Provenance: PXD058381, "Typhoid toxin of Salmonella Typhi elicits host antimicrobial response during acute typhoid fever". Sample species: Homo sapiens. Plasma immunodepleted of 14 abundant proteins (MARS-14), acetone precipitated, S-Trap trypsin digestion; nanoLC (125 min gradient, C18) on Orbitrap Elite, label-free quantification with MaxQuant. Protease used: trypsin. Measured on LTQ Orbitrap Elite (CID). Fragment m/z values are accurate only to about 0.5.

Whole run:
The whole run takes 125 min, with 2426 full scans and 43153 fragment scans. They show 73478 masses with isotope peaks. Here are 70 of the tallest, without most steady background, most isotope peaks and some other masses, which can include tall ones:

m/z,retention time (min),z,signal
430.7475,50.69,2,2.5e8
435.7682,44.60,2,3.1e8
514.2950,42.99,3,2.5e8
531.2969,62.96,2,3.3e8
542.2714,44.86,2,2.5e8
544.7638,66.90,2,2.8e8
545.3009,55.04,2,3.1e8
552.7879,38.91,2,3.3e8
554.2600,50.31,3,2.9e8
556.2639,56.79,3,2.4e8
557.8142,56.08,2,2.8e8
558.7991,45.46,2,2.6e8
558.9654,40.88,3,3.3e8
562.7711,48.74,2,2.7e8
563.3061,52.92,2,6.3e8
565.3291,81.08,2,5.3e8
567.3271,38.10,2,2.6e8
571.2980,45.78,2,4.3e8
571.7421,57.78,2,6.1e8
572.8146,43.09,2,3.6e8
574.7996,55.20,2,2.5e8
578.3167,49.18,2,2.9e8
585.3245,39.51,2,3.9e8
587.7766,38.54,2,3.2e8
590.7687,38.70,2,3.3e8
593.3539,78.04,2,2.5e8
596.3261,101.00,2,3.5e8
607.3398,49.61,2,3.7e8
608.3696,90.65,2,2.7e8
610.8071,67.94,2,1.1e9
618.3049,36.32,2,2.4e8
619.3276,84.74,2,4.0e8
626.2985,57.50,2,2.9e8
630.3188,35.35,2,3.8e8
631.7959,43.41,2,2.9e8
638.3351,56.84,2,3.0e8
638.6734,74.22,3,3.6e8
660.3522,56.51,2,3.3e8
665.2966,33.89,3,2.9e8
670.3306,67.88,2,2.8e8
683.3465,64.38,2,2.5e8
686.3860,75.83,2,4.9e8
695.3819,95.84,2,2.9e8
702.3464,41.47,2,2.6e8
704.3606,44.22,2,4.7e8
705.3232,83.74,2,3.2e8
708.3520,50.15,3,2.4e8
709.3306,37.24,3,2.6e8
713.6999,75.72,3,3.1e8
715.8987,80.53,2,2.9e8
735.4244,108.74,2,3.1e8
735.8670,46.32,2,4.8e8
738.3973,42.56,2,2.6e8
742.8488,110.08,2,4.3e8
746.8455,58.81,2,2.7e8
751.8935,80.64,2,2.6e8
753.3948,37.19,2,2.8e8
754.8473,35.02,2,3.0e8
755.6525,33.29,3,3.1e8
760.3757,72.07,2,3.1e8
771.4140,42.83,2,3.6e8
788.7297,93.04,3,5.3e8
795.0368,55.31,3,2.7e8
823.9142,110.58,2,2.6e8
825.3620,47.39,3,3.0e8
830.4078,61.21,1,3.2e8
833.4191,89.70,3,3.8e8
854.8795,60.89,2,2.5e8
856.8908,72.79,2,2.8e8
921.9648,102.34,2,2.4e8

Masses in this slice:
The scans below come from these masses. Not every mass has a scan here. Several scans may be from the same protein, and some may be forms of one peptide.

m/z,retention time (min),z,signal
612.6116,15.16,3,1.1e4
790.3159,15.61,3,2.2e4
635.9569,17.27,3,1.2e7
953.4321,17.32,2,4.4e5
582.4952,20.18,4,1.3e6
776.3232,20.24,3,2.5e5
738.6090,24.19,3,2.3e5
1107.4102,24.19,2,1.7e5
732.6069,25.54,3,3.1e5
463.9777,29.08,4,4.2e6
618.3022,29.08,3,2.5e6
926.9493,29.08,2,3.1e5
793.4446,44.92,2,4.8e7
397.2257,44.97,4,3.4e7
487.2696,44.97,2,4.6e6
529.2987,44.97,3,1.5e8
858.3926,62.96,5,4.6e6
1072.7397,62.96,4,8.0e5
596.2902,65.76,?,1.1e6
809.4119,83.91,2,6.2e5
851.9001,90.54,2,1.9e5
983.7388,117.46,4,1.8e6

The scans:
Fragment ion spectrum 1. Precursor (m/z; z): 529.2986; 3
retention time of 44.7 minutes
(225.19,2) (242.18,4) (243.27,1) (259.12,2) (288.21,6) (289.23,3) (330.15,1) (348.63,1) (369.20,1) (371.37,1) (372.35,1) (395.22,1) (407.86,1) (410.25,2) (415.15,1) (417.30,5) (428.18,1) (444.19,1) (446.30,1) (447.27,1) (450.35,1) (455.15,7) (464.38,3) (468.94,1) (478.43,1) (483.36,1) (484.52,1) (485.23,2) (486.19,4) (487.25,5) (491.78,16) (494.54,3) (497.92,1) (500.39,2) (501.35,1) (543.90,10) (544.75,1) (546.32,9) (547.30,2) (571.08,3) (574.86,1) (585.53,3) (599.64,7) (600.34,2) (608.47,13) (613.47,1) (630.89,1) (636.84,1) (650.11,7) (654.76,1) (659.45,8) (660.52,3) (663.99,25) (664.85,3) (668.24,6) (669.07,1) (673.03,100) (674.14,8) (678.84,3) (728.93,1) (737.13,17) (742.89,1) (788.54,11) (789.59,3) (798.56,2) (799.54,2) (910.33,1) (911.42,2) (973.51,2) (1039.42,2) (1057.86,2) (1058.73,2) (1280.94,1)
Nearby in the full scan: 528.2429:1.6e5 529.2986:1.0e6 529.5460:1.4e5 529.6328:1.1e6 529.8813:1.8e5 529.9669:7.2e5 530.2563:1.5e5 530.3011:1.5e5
Possible peptides:
  LKEEIGKELEELR [0.99]
From: Apolipoprotein A-IV (APOA4, P06727)
Annotated peaks:
225.19,b2-NH3
242.18,b2
288.21,y2
417.30,y3
464.38,b8^2
487.25,y8^2
491.78,y12^3
500.39,b4
543.90,y9^2
546.32,y4
547.30,y4 isotope
608.47,y10^2
650.11,b11^2
659.45,y5
660.52,y5 isotope
663.99,y11-H2O^2
673.03,y11^2
737.13,y12^2
788.54,y6
789.59,y6 isotope
798.56,b7
973.51,y8

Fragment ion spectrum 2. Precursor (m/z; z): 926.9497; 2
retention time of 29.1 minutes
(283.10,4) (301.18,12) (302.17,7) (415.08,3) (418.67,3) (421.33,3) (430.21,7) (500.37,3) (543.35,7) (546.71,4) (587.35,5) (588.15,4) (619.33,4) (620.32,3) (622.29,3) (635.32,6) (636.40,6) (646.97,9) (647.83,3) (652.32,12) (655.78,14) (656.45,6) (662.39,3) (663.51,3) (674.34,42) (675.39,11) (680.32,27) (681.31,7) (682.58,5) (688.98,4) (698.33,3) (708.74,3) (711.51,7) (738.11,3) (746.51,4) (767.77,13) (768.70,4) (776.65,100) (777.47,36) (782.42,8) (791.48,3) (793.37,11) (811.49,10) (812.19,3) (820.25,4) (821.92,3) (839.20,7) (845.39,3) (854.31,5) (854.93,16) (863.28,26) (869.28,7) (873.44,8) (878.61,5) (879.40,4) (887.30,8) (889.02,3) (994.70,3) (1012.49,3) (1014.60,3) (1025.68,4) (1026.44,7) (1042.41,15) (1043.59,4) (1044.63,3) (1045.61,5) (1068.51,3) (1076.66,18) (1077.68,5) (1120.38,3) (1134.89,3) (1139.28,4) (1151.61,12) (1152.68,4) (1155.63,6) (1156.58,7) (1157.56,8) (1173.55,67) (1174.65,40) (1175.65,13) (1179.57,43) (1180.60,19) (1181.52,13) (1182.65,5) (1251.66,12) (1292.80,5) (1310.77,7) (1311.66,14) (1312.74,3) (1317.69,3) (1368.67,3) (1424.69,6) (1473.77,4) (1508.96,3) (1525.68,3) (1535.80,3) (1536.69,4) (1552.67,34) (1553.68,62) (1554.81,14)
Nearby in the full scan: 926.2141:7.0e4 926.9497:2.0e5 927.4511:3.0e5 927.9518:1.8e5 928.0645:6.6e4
Possible peptides:
  WDLQHPHQHPFEPGK [0.99]
From: Hepatocyte growth factor-like protein (MST1, P26927) (or a close relative)
Annotated peaks:
301.18,y3
430.21,y4
543.35,b4
587.35,y10^2
646.97,y11-H2O^2
652.32,a5
655.78,y11^2
662.39,b5-H2O
674.34,y6
675.39,y6 isotope
680.32,b5
681.31,b5 isotope
776.65,y13^2
793.37,y7-H2O
811.49,y7
1042.41,b8
1043.59,b8 isotope
1076.66,y9
1077.68,y9 isotope
1151.61,a9
1155.63,y10-H2O
1156.58,y10-NH3
1173.55,y10
1174.65,y10 isotope
1179.57,b9
1180.60,b9 isotope
1310.77,y11
1552.67,b12

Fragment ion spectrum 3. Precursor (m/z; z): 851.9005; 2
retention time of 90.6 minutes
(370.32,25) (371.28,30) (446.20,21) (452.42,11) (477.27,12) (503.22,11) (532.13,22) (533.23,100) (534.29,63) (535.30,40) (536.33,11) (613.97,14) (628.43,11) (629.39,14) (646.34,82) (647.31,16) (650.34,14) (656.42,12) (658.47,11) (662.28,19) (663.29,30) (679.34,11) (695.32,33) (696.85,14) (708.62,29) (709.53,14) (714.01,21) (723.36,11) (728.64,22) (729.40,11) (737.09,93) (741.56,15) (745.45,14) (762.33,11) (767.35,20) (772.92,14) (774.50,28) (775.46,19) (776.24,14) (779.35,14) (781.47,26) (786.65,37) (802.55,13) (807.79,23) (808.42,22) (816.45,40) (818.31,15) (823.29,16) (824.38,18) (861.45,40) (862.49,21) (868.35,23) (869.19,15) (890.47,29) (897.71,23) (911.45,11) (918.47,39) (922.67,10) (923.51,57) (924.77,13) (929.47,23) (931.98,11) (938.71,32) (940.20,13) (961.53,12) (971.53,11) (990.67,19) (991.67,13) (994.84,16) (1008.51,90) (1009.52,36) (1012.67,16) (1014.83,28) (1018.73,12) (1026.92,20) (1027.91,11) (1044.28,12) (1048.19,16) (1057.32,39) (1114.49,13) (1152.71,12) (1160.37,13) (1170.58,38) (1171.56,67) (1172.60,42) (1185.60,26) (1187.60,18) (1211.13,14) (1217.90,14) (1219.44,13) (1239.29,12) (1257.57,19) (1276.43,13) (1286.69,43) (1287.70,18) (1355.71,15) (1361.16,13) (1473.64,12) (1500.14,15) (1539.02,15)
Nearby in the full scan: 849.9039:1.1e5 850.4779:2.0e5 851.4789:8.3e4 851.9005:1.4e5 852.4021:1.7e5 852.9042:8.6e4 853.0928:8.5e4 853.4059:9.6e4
Possible peptides:
  VMWDYFSQLSNNAK [0.99]
From: Apolipoprotein A-IV (APOA4, P06727)
Annotated peaks:
446.20,y4
532.13,b4
533.23,y5
646.34,y6
647.31,y6 isotope
695.32,b5
737.09,y12^2
774.50,y7
802.55,y13^2
824.38,b6-H2O
861.45,y8
862.49,y8 isotope
911.45,b7-H2O
929.47,b7
1008.51,y9
1009.52,y9 isotope
1057.32,b8
1170.58,b9
1171.56,y10
1172.60,y10 isotope
1257.57,b10
1286.69,y11
1287.70,y11 isotope

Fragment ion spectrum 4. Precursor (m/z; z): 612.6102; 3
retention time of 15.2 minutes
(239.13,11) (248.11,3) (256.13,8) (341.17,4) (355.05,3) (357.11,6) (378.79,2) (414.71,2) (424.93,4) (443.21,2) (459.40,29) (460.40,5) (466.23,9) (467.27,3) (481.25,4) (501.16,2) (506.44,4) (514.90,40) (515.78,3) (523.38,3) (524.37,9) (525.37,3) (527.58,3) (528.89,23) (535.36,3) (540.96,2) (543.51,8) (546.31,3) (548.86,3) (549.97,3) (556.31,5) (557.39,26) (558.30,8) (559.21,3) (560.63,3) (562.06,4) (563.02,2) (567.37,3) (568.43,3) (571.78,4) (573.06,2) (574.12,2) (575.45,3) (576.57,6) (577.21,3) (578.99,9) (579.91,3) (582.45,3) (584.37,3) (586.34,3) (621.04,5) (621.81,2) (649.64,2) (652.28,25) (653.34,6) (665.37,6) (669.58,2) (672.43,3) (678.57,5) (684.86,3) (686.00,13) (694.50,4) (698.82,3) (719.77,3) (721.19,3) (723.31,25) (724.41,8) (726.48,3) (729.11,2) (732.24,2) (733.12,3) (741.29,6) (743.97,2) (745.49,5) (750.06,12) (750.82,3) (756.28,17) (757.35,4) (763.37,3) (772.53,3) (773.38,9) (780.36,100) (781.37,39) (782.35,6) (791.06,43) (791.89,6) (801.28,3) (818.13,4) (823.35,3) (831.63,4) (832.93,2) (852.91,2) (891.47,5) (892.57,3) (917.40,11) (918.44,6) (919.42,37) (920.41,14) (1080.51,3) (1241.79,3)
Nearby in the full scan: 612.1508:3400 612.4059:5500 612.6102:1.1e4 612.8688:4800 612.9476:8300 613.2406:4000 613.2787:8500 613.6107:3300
Possible peptides:
  VRPQDC[Carbamidomethyl]YHGAGEQYR [0.90]
From: Hepatocyte growth factor-like protein (MST1, P26927) (or a close relative)
Annotated peaks:
239.13,b2-NH3
256.13,b2
459.40,y8^2
466.23,y3
467.27,y3 isotope
481.25,b4
528.89,b8^2
557.39,b9^2
577.21,y4-H2O
652.28,y5
653.34,y5 isotope
686.00,b12^2
723.31,y6
724.41,y6 isotope
750.06,b13^2
756.28,b6
757.35,b6 isotope
780.36,y7
781.37,y7 isotope
791.06,y13^2
917.40,y8
918.44,y8 isotope
919.42,b7
920.41,b7 isotope
1080.51,y9

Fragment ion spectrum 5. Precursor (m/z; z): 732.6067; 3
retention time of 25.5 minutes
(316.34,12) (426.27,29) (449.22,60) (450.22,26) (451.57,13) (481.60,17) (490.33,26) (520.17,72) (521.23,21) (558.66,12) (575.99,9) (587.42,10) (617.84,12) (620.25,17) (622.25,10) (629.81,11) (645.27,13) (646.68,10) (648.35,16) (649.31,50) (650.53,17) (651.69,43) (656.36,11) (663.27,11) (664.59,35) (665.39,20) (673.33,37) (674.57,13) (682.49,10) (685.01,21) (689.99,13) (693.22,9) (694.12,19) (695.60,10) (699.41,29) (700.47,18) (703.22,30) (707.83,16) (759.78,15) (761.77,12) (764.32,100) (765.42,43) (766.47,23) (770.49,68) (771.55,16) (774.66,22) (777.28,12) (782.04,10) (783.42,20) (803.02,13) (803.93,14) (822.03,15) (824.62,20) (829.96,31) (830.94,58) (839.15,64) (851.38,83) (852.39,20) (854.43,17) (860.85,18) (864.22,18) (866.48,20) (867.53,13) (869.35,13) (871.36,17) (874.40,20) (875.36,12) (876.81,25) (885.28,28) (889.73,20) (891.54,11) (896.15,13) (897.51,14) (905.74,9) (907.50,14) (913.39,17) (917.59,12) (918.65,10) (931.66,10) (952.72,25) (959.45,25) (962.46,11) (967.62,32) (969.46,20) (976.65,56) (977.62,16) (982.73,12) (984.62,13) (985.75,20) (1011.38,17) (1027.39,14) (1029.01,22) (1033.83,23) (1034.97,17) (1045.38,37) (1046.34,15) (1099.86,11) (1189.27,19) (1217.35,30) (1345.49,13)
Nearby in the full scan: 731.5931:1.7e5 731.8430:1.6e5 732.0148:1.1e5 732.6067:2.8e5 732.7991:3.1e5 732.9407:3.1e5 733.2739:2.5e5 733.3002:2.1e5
Possible peptides:
  LLC[Carbamidomethyl]NGDN[Ammonia-loss]DC[Carbamidomethyl]GDQSDEANC[Carbamidomethyl]R [0.50]
  LLC[Carbamidomethyl]N[Ammonia-loss]GDNDC[Carbamidomethyl]GDQSDEANC[Carbamidomethyl]R [0.25]
Positional isomers that this scan does not fully resolve.
From: Complement component C8 beta chain (C8B, P07358), if the peptide is right
Annotated peaks for the leading candidate:
449.22,y3
490.33,y8^2
520.17,y4
521.23,y4 isotope
649.31,y5
656.36,y11^2 or b6-NH3
673.33,b6 or b12^2
764.32,y6
765.42,y6 isotope
829.96,b15-H2O^2
839.15,b15^2
851.38,y7
852.39,y7 isotope
874.40,b16^2
885.28,b8
1011.38,b18^2
1027.39,b9-H2O
1045.38,b9
1046.34,b9 isotope
1217.35,b11
1345.49,b12

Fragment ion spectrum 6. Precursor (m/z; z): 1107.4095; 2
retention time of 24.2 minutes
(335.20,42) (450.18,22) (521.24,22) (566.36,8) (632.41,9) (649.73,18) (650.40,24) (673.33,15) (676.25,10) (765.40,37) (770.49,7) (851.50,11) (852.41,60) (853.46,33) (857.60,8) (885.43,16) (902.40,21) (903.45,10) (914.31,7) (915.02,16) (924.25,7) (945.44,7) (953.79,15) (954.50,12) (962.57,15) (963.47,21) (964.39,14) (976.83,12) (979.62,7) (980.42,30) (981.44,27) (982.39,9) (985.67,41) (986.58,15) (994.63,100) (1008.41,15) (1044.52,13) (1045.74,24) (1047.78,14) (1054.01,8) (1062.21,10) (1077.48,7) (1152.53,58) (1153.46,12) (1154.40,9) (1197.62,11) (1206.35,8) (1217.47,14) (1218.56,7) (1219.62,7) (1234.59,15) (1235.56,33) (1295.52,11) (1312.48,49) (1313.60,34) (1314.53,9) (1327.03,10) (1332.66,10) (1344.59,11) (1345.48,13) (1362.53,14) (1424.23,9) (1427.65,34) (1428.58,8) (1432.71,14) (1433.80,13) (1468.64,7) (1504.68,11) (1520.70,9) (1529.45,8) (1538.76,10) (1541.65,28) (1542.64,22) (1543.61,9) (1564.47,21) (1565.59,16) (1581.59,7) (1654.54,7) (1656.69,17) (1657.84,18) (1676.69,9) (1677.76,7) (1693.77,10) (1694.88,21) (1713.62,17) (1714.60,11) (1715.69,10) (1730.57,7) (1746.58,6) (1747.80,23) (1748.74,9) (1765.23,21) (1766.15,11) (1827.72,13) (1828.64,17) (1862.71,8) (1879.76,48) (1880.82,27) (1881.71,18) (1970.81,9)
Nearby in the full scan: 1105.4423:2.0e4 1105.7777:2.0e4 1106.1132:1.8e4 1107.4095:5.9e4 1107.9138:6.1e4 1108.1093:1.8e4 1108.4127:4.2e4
Possible peptides:
  LLC[Carbamidomethyl]NGDNDC[Carbamidomethyl]GDQSDEAN[Deamidated]C[Carbamidomethyl]R [0.99]
From: Complement component C8 beta chain (C8B, P07358)
Annotated peaks:
335.20,y2
450.18,y3
521.24,y4
650.40,y5
673.33,b6
765.40,y6
770.49,b7-NH3
852.41,y7
853.46,y7 isotope
857.60,y15^2
885.43,b8-NH3
902.40,b8
903.45,b8 isotope
914.31,y16^2
963.47,y8-NH3
964.39,y8-NH3 isotope
980.42,y8
994.63,y17^2
1044.52,b9-H2O
1077.48,y9-H2O
1152.53,y10
1153.46,y10 isotope
1217.47,b11-NH3
1218.56,b11-NH3 isotope
1234.59,b11
1295.52,y11-NH3
1312.48,y11
1313.60,y11 isotope
1344.59,b12-H2O
1345.48,b12-NH3
1362.53,b12
1427.65,y12
1428.58,y12 isotope
1541.65,y13
1542.64,y13 isotope
1656.69,y14
1657.84,y14 isotope
1676.69,b15-NH3
1677.76,b15-NH3 isotope
1693.77,b15
1713.62,y15
1714.60,y15 isotope
1746.58,b16-H2O
1827.72,y16
1828.64,y16 isotope
1862.71,b17-NH3
1879.76,b17
1880.82,b17 isotope

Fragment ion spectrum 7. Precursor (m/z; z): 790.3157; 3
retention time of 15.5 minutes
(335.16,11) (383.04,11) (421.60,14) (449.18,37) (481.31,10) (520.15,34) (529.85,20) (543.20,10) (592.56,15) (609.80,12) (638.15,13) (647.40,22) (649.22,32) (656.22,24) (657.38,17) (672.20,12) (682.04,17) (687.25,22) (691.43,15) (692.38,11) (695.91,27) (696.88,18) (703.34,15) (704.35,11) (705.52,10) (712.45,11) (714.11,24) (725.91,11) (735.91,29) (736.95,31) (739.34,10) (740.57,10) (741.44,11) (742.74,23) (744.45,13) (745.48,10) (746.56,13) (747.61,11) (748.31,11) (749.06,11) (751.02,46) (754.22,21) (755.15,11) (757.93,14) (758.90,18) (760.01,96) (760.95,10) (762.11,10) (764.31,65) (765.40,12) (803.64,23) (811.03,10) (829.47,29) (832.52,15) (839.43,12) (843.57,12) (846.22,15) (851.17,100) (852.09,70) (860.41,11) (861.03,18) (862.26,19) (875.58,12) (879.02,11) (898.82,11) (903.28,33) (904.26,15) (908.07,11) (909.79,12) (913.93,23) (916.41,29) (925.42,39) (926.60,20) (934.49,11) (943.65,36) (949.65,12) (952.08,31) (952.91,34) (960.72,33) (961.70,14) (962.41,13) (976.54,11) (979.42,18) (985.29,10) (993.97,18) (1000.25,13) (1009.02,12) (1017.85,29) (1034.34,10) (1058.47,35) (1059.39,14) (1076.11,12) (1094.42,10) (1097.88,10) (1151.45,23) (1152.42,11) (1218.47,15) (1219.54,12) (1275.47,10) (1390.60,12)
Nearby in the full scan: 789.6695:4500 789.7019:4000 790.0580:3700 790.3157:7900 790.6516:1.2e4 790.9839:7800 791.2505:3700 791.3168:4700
Possible peptides:
  RLLC[Carbamidomethyl]NGDNDC[Carbamidomethyl]GDQSDEANC[Carbamidomethyl]R [0.99]
From: Complement component C8 beta chain (C8B, P07358)
Annotated peaks:
335.16,y2
449.18,y3
520.15,y4
529.85,b9^2
543.20,b4
609.80,b10^2
649.22,y5
656.22,y11^2
695.91,b12^2
751.02,b13-H2O^2
760.01,b13^2
764.31,y6
765.40,y6 isotope
803.64,b14^2
829.47,b7
851.17,y7
852.09,y7 isotope
861.03,b15^2
913.93,y16^2
925.42,b16^2
943.65,b8
952.08,b17-H2O^2
960.72,b17^2
979.42,y8
993.97,y17^2
1017.85,b18^2
1058.47,b9
1059.39,b9 isotope
1094.42,y9
1097.88,b19^2 or y19-H2O^2
1151.45,y10
1152.42,y10 isotope
1218.47,b10
1219.54,b10 isotope
1275.47,b11
1390.60,b12

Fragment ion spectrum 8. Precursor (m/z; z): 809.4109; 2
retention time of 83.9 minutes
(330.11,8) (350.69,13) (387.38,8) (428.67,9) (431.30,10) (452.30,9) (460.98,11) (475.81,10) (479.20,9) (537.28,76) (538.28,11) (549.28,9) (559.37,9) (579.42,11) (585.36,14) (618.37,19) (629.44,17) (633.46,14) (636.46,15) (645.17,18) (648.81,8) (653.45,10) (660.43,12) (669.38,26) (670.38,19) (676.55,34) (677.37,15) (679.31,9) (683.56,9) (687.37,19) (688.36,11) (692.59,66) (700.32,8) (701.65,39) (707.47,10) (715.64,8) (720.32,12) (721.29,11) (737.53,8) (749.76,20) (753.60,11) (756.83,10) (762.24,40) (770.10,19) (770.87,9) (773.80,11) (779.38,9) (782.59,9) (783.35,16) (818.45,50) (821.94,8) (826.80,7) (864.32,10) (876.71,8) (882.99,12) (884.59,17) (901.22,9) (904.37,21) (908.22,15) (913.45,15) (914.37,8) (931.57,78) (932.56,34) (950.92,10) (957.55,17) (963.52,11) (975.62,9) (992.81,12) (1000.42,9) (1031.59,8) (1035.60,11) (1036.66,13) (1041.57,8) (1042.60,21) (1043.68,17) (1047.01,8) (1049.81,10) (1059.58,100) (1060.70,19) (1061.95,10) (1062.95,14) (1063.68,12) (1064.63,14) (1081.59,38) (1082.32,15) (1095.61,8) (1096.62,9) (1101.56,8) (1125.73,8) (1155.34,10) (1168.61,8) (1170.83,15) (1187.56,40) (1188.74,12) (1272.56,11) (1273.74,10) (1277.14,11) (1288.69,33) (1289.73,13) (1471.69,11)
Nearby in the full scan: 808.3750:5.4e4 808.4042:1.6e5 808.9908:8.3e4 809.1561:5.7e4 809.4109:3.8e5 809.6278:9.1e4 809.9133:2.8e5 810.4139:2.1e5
Possible peptides:
  SELTQQLN[Ammonia-loss]ALFQDK [0.70]
From: Apolipoprotein A-IV (APOA4, P06727), if the peptide is right
Annotated peaks:
330.11,b3
431.30,b4
537.28,y4
538.28,y4 isotope
559.37,b5
669.38,b6-H2O
687.37,b6
692.59,y12-H2O^2
701.65,y12^2
818.45,y7
931.57,y8
932.56,y8 isotope
1041.57,y9-H2O
1042.60,y9-NH3
1043.68,y9-NH3 isotope
1059.58,y9
1060.70,y9 isotope
1081.59,b10
1187.56,y10
1188.74,y10 isotope
1288.69,y11
1289.73,y11 isotope
1471.69,b13

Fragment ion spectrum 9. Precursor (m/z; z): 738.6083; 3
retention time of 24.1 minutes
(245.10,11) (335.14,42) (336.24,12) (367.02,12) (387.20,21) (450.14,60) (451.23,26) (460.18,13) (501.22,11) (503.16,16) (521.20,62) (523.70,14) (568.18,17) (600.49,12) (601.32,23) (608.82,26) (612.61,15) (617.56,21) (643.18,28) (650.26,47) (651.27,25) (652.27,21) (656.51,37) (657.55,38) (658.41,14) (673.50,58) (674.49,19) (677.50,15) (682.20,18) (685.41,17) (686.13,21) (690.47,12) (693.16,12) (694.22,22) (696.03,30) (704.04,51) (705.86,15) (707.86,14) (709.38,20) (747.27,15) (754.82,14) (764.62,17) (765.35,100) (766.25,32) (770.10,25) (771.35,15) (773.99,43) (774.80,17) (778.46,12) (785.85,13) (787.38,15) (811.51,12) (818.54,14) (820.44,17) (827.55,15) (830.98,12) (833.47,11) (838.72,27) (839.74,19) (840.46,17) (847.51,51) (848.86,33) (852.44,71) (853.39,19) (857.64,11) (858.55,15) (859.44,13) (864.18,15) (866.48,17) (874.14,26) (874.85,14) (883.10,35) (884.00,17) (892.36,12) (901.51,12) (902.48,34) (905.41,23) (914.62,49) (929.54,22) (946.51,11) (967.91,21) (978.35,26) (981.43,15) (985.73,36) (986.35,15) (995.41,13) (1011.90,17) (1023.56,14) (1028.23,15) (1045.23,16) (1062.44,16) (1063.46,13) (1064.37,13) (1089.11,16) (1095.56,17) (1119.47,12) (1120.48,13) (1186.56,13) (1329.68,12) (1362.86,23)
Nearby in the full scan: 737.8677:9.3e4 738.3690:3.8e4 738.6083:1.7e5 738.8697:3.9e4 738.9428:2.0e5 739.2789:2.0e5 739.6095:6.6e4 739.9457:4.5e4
Same neutral mass as scan 6, at another charge and at about the same time. The peaks in common include that scan's y2, y3, y4, y5, y6, y7, y15^2 and y16^2.
Possible peptides:
  LLC[Carbamidomethyl]NGDNDC[Carbamidomethyl]GDQSDEAN[Deamidated]C[Carbamidomethyl]R [0.99]
From: Complement component C8 beta chain (C8B, P07358)
Annotated peaks:
335.14,y2
387.20,b3
450.14,y3
501.22,b4
521.20,y4
650.26,y5
651.27,y5 isotope
673.50,b6
674.49,b6 isotope
747.27,y6-H2O
765.35,y6
766.25,y6 isotope
771.35,y13^2
773.99,b14-H2O^2
787.38,b7
847.51,b15^2
852.44,y7
853.39,y7 isotope
857.64,y15^2
883.10,b16^2
902.48,b8
914.62,y16^2
1062.44,b9
1063.46,b9 isotope
1095.56,y9
1119.47,b10

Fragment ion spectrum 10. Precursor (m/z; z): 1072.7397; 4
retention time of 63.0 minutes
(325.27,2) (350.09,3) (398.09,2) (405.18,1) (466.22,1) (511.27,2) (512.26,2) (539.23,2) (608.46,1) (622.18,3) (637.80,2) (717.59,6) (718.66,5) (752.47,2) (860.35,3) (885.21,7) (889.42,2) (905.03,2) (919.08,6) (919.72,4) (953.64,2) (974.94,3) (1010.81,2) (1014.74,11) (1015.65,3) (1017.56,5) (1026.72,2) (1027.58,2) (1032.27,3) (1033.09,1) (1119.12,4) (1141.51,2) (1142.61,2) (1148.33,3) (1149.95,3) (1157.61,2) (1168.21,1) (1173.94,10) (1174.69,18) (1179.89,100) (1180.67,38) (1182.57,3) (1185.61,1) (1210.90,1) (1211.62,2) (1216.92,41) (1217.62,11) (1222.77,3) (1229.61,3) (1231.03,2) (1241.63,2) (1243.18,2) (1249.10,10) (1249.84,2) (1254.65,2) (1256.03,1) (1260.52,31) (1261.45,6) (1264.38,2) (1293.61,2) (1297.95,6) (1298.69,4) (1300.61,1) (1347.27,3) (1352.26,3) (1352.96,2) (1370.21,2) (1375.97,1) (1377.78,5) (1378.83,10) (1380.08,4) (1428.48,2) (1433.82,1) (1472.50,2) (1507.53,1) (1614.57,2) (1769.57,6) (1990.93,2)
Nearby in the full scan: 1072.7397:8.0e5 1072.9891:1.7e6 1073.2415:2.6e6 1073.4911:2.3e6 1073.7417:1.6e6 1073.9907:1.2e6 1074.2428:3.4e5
Possible peptides:
  YAYLLQPSQFHGEPC[Carbamidomethyl]NFSDKEVEDC[Carbamidomethyl]VTNRPC[Carbamidomethyl]GSQVR [0.90]
From: Complement component C8 beta chain (C8B, P07358)
Annotated peaks:
398.09,b3
752.47,b6
919.08,y23^3
1017.56,y17^2
1173.94,y30-H2O^3 or y30-NH3^3
1174.69,y10
1179.89,y30^3
1211.62,b10
1249.10,y21^2
1352.26,y34^3
1428.48,b24^2

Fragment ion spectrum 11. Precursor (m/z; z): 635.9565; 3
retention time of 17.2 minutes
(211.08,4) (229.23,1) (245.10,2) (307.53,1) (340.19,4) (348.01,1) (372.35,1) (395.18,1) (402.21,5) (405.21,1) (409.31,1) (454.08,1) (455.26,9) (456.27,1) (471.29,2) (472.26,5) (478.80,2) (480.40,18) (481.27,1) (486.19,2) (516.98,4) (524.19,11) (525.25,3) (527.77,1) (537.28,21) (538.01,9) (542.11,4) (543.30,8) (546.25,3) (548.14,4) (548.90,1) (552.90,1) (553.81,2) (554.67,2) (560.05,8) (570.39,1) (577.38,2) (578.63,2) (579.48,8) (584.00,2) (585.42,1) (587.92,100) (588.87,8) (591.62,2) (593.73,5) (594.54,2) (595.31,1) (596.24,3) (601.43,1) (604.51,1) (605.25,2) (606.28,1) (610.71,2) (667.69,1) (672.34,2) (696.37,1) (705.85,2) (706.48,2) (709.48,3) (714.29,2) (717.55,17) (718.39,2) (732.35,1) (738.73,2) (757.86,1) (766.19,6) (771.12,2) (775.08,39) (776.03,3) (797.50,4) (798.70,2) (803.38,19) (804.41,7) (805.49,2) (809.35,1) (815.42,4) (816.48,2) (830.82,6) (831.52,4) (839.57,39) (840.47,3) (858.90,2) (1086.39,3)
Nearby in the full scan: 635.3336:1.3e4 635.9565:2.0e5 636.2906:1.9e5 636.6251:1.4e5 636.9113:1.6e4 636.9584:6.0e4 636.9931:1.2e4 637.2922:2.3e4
Possible peptides:
  EVEDC[Carbamidomethyl]VTNRPC[Carbamidomethyl]GSQVR [0.99]
From: Complement component C8 beta chain (C8B, P07358)
Annotated peaks:
211.08,b2-H2O
245.10,y4^2
340.19,b3-H2O
455.26,b4-H2O
456.27,b4-H2O isotope
480.40,y8^2
537.28,y9^2
546.25,y5
587.92,y10^2
709.48,b12^2
717.55,y12^2
775.08,y13^2
803.38,y7
804.41,y7 isotope
815.42,b7-H2O
816.48,b7-H2O isotope
839.57,y14^2

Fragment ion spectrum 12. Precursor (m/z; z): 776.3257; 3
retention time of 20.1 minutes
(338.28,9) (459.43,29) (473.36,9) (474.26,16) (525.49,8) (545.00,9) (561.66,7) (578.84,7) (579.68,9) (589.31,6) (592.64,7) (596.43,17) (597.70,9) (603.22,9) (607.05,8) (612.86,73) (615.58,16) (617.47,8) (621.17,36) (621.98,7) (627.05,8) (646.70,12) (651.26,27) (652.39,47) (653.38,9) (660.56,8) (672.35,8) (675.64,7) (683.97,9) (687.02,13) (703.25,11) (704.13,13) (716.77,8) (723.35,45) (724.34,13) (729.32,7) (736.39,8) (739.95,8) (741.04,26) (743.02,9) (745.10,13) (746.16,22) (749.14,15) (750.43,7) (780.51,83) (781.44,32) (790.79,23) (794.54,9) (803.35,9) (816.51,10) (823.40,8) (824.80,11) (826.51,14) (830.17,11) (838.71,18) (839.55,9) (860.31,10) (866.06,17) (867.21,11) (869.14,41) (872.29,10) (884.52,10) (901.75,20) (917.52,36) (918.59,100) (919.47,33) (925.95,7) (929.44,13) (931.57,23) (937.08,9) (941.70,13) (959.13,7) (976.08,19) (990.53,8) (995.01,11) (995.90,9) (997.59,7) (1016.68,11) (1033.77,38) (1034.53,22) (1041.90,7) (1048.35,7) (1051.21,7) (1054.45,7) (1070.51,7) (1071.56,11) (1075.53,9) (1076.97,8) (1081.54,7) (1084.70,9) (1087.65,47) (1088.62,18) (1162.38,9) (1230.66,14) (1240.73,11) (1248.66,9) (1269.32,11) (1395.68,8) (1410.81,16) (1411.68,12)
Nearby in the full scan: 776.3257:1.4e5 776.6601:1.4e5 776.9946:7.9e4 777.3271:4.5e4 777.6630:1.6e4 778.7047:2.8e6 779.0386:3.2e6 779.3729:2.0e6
Compared with scan 4, the neutral mass is about 491.15 Da heavier. Shared peaks include that scan's y5, y6, y7, y8, y8^2 and y13^2. Moved by the same mass, divided by the ion's charge: scan 4's b7 to 1410.81 (b11 here), b12^2 to 931.57 (b16^2 here).
Possible peptides:
  C[Carbamidomethyl]TDDVRPQDC[Carbamidomethyl]YHGAGEQYR [0.99]
From: Hepatocyte growth factor-like protein (MST1, P26927) (or a close relative)
Annotated peaks:
338.28,y2
459.43,y8^2
474.26,b4-H2O
612.86,y15^3
621.17,y10^2
651.26,y16^3
652.39,y5
653.38,y5 isotope
723.35,y6
724.34,y6 isotope
729.32,b6-H2O
780.51,y7
781.44,y7 isotope
790.79,y13^2
826.51,b7-H2O
838.71,b14^2
869.14,y14^2
917.52,y8
918.59,y15^2
931.57,b16^2
976.08,y16^2
1033.77,y17^2
1070.51,b9-NH3
1076.97,b18^2
1087.65,b9
1088.62,b9 isotope
1240.73,y10
1410.81,b11
1411.68,b11 isotope

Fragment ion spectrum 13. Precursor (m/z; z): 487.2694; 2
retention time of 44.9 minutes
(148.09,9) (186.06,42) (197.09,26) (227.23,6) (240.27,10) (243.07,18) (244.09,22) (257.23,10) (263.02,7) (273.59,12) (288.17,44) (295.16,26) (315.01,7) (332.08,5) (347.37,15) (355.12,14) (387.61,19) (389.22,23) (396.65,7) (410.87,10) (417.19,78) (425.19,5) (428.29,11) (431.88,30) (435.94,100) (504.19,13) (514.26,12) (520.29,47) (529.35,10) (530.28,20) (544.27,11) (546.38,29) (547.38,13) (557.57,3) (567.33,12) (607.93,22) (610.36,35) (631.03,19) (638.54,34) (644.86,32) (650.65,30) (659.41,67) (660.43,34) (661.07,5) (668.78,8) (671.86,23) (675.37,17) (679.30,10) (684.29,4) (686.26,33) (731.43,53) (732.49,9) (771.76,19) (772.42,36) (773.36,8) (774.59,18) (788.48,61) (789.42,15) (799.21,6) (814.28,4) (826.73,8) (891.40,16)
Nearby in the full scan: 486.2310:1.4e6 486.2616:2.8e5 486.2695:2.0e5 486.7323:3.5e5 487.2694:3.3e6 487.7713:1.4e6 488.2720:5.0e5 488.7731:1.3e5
Against scan 1, this peptide measures about 612.35 Da lighter. The two peak together, so the shorter may have broken off the longer in the ion source. Shared peaks include that scan's y2, y3, y4, y5 and y6. Shifted by that mass: scan 1's b7 to 186.06 (b2 here).
Possible peptides:
  GKELEELR [0.99]
From: Apolipoprotein A-IV (APOA4, P06727)
Annotated peaks:
186.06,b2
273.59,y4^2
288.17,y2
315.01,b3
417.19,y3
428.29,b4
546.38,y4
547.38,y4 isotope
659.41,y5
660.43,y5 isotope
686.26,b6
788.48,y6
789.42,y6 isotope

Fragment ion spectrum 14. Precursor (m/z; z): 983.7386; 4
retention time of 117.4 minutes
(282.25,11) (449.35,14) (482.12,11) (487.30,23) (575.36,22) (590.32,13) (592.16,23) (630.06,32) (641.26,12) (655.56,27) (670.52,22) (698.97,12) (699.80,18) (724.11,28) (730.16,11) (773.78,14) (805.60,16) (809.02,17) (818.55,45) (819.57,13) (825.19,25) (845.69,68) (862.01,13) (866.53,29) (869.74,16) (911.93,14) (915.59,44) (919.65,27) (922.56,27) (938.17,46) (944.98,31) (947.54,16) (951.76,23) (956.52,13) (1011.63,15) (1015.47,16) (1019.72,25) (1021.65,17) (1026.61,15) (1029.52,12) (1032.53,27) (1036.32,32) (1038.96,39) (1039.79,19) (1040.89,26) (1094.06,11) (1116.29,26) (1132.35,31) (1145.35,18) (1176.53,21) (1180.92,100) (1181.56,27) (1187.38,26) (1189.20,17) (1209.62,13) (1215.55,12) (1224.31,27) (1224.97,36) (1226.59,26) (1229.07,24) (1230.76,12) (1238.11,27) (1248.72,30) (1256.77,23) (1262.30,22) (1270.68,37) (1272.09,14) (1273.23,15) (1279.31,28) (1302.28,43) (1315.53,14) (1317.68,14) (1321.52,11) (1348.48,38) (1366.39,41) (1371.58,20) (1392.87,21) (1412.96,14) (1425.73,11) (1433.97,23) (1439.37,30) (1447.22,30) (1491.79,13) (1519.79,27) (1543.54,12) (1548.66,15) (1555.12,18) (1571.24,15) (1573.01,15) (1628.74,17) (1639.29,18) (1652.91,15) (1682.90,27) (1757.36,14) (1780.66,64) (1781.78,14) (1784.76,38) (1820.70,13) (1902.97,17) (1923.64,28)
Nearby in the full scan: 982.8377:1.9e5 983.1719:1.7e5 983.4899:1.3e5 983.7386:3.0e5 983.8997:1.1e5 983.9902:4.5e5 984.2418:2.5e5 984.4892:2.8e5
Possible peptides:
  GGASEHITTLAYQELPTADLMQEWGDAVQYNPAIIK selected as M+1 [0.85]
  GGASEHITTLAYQELPTADLMQEWGDAVQ[Deamidated]YNPAIIK [0.05]
Either deamidation, or the instrument picked a heavier isotope.
From: Complement component C8 beta chain (C8B, P07358)
Annotated peaks for the leading candidate:
655.56,y6
730.16,b14^2
818.55,y7
819.57,y7 isotope
866.53,y15^2
1132.35,y20^2
1180.92,y21^2
1229.07,b23^2
1270.68,y12-H2O
1273.23,y34^3
1447.22,y25^2

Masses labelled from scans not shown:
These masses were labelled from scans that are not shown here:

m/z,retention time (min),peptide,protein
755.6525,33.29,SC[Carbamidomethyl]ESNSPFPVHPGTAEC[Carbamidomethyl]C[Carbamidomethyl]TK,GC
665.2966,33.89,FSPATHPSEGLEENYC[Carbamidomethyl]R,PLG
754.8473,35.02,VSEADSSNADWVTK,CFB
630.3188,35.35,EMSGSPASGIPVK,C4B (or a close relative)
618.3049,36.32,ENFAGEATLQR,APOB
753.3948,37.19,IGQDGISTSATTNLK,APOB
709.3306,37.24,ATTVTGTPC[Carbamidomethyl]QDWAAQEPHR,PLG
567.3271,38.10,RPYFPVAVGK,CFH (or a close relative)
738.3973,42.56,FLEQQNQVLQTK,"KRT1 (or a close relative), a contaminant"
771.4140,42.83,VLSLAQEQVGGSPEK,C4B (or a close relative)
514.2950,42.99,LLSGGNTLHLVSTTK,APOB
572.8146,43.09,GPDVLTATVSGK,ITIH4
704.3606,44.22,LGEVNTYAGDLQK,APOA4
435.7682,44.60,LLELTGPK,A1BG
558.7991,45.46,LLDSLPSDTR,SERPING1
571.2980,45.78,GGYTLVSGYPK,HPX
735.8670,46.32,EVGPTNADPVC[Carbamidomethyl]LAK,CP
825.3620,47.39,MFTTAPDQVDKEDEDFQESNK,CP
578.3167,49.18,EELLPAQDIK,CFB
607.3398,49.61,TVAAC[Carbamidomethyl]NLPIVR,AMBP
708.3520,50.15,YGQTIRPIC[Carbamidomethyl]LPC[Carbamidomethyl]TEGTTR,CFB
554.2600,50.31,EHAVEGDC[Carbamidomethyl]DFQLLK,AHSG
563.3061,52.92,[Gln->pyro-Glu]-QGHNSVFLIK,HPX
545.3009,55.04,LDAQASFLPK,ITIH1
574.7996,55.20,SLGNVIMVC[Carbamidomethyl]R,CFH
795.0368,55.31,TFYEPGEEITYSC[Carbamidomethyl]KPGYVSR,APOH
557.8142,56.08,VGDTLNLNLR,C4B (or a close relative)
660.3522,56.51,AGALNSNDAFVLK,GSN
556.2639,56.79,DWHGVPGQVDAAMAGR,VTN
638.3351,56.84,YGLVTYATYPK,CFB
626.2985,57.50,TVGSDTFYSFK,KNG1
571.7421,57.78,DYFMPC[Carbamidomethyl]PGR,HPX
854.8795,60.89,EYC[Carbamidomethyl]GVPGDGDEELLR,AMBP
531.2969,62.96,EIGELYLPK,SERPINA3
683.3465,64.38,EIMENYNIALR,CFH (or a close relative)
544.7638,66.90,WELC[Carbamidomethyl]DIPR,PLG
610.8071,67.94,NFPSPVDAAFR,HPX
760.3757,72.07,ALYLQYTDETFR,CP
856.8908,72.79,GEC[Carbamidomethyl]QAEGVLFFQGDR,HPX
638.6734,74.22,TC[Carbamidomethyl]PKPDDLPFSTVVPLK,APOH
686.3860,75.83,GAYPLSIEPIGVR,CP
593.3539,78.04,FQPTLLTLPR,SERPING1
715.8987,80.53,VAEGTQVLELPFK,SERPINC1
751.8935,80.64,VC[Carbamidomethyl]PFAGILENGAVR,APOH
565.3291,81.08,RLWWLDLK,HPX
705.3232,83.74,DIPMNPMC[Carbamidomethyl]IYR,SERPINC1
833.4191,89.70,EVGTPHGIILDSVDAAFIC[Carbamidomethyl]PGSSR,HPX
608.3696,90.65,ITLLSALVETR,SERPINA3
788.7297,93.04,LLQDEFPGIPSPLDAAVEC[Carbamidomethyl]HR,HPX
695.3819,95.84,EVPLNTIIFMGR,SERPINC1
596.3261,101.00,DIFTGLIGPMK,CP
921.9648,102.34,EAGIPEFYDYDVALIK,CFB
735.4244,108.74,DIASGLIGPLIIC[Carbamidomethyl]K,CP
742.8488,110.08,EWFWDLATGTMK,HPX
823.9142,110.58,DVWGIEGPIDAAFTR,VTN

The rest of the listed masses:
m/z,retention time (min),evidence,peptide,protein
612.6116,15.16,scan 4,VRPQDC[Carbamidomethyl]YHGAGEQYR,MST1 (or a close relative)
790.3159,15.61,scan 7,RLLC[Carbamidomethyl]NGDNDC[Carbamidomethyl]GDQSDEANC[Carbamidomethyl]R,C8B
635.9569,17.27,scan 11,EVEDC[Carbamidomethyl]VTNRPC[Carbamidomethyl]GSQVR,C8B
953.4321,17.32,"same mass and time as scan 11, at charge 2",EVEDC[Carbamidomethyl]VTNRPC[Carbamidomethyl]GSQVR,C8B
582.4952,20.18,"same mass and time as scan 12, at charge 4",C[Carbamidomethyl]TDDVRPQDC[Carbamidomethyl]YHGAGEQYR,MST1 (or a close relative)
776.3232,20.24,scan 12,C[Carbamidomethyl]TDDVRPQDC[Carbamidomethyl]YHGAGEQYR,MST1 (or a close relative)
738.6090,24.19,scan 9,LLC[Carbamidomethyl]NGDNDC[Carbamidomethyl]GDQSDEAN[Deamidated]C[Carbamidomethyl]R,C8B
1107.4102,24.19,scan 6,LLC[Carbamidomethyl]NGDNDC[Carbamidomethyl]GDQSDEAN[Deamidated]C[Carbamidomethyl]R,C8B
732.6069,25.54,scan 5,LLC[Carbamidomethyl]NGDN[Ammonia-loss]DC[Carbamidomethyl]GDQSDEANC[Carbamidomethyl]R (only a guess),"C8B, if the peptide is right"
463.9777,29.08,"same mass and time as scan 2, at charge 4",WDLQHPHQHPFEPGK,MST1 (or a close relative)
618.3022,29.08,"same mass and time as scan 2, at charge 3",WDLQHPHQHPFEPGK,MST1 (or a close relative)
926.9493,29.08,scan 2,WDLQHPHQHPFEPGK,MST1 (or a close relative)
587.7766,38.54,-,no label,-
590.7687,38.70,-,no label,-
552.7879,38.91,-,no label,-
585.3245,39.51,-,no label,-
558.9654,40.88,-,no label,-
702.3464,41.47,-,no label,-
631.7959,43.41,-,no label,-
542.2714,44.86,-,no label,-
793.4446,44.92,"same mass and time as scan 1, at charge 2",LKEEIGKELEELR,APOA4
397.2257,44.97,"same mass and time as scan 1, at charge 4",LKEEIGKELEELR,APOA4
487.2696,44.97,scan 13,GKELEELR,APOA4
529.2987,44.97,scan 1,LKEEIGKELEELR,APOA4
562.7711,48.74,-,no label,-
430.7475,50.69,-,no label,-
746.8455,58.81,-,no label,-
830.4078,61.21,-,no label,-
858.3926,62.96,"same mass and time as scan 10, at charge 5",YAYLLQPSQFHGEPC[Carbamidomethyl]NFSDKEVEDC[Carbamidomethyl]VTNRPC[Carbamidomethyl]GSQVR,C8B
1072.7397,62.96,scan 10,YAYLLQPSQFHGEPC[Carbamidomethyl]NFSDKEVEDC[Carbamidomethyl]VTNRPC[Carbamidomethyl]GSQVR,C8B
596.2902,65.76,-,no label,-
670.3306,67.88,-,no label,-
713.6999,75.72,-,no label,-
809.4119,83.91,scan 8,SELTQQLN[Ammonia-loss]ALFQDK (uncertain),"APOA4, if the peptide is right"
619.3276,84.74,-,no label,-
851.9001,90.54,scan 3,VMWDYFSQLSNNAK,APOA4
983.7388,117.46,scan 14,GGASEHITTLAYQELPTADLMQEWGDAVQYNPAIIK selected as M+1,C8B

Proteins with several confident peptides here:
- Scans 1, 3 and 13: 3 peptides of Apolipoprotein A-IV (APOA4, P06727). These scans cover residues 30-43 and 98-110 of its 396 residues. Scan 8 may belong here too.
- Scans 2, 4 and 12: 3 peptides of Hepatocyte growth factor-like protein (MST1, P26927). These scans cover residues 215-229 and 361-379 of its 711 residues. Each could also come from a close relative.
- Scans 6, 7, 9, 10, 11 and 14: 5 peptides of Complement component C8 beta chain (C8B, P07358). These scans cover residues 86-121, 137-156 and 429-464 of its 591 residues. Scan 5 may belong here too.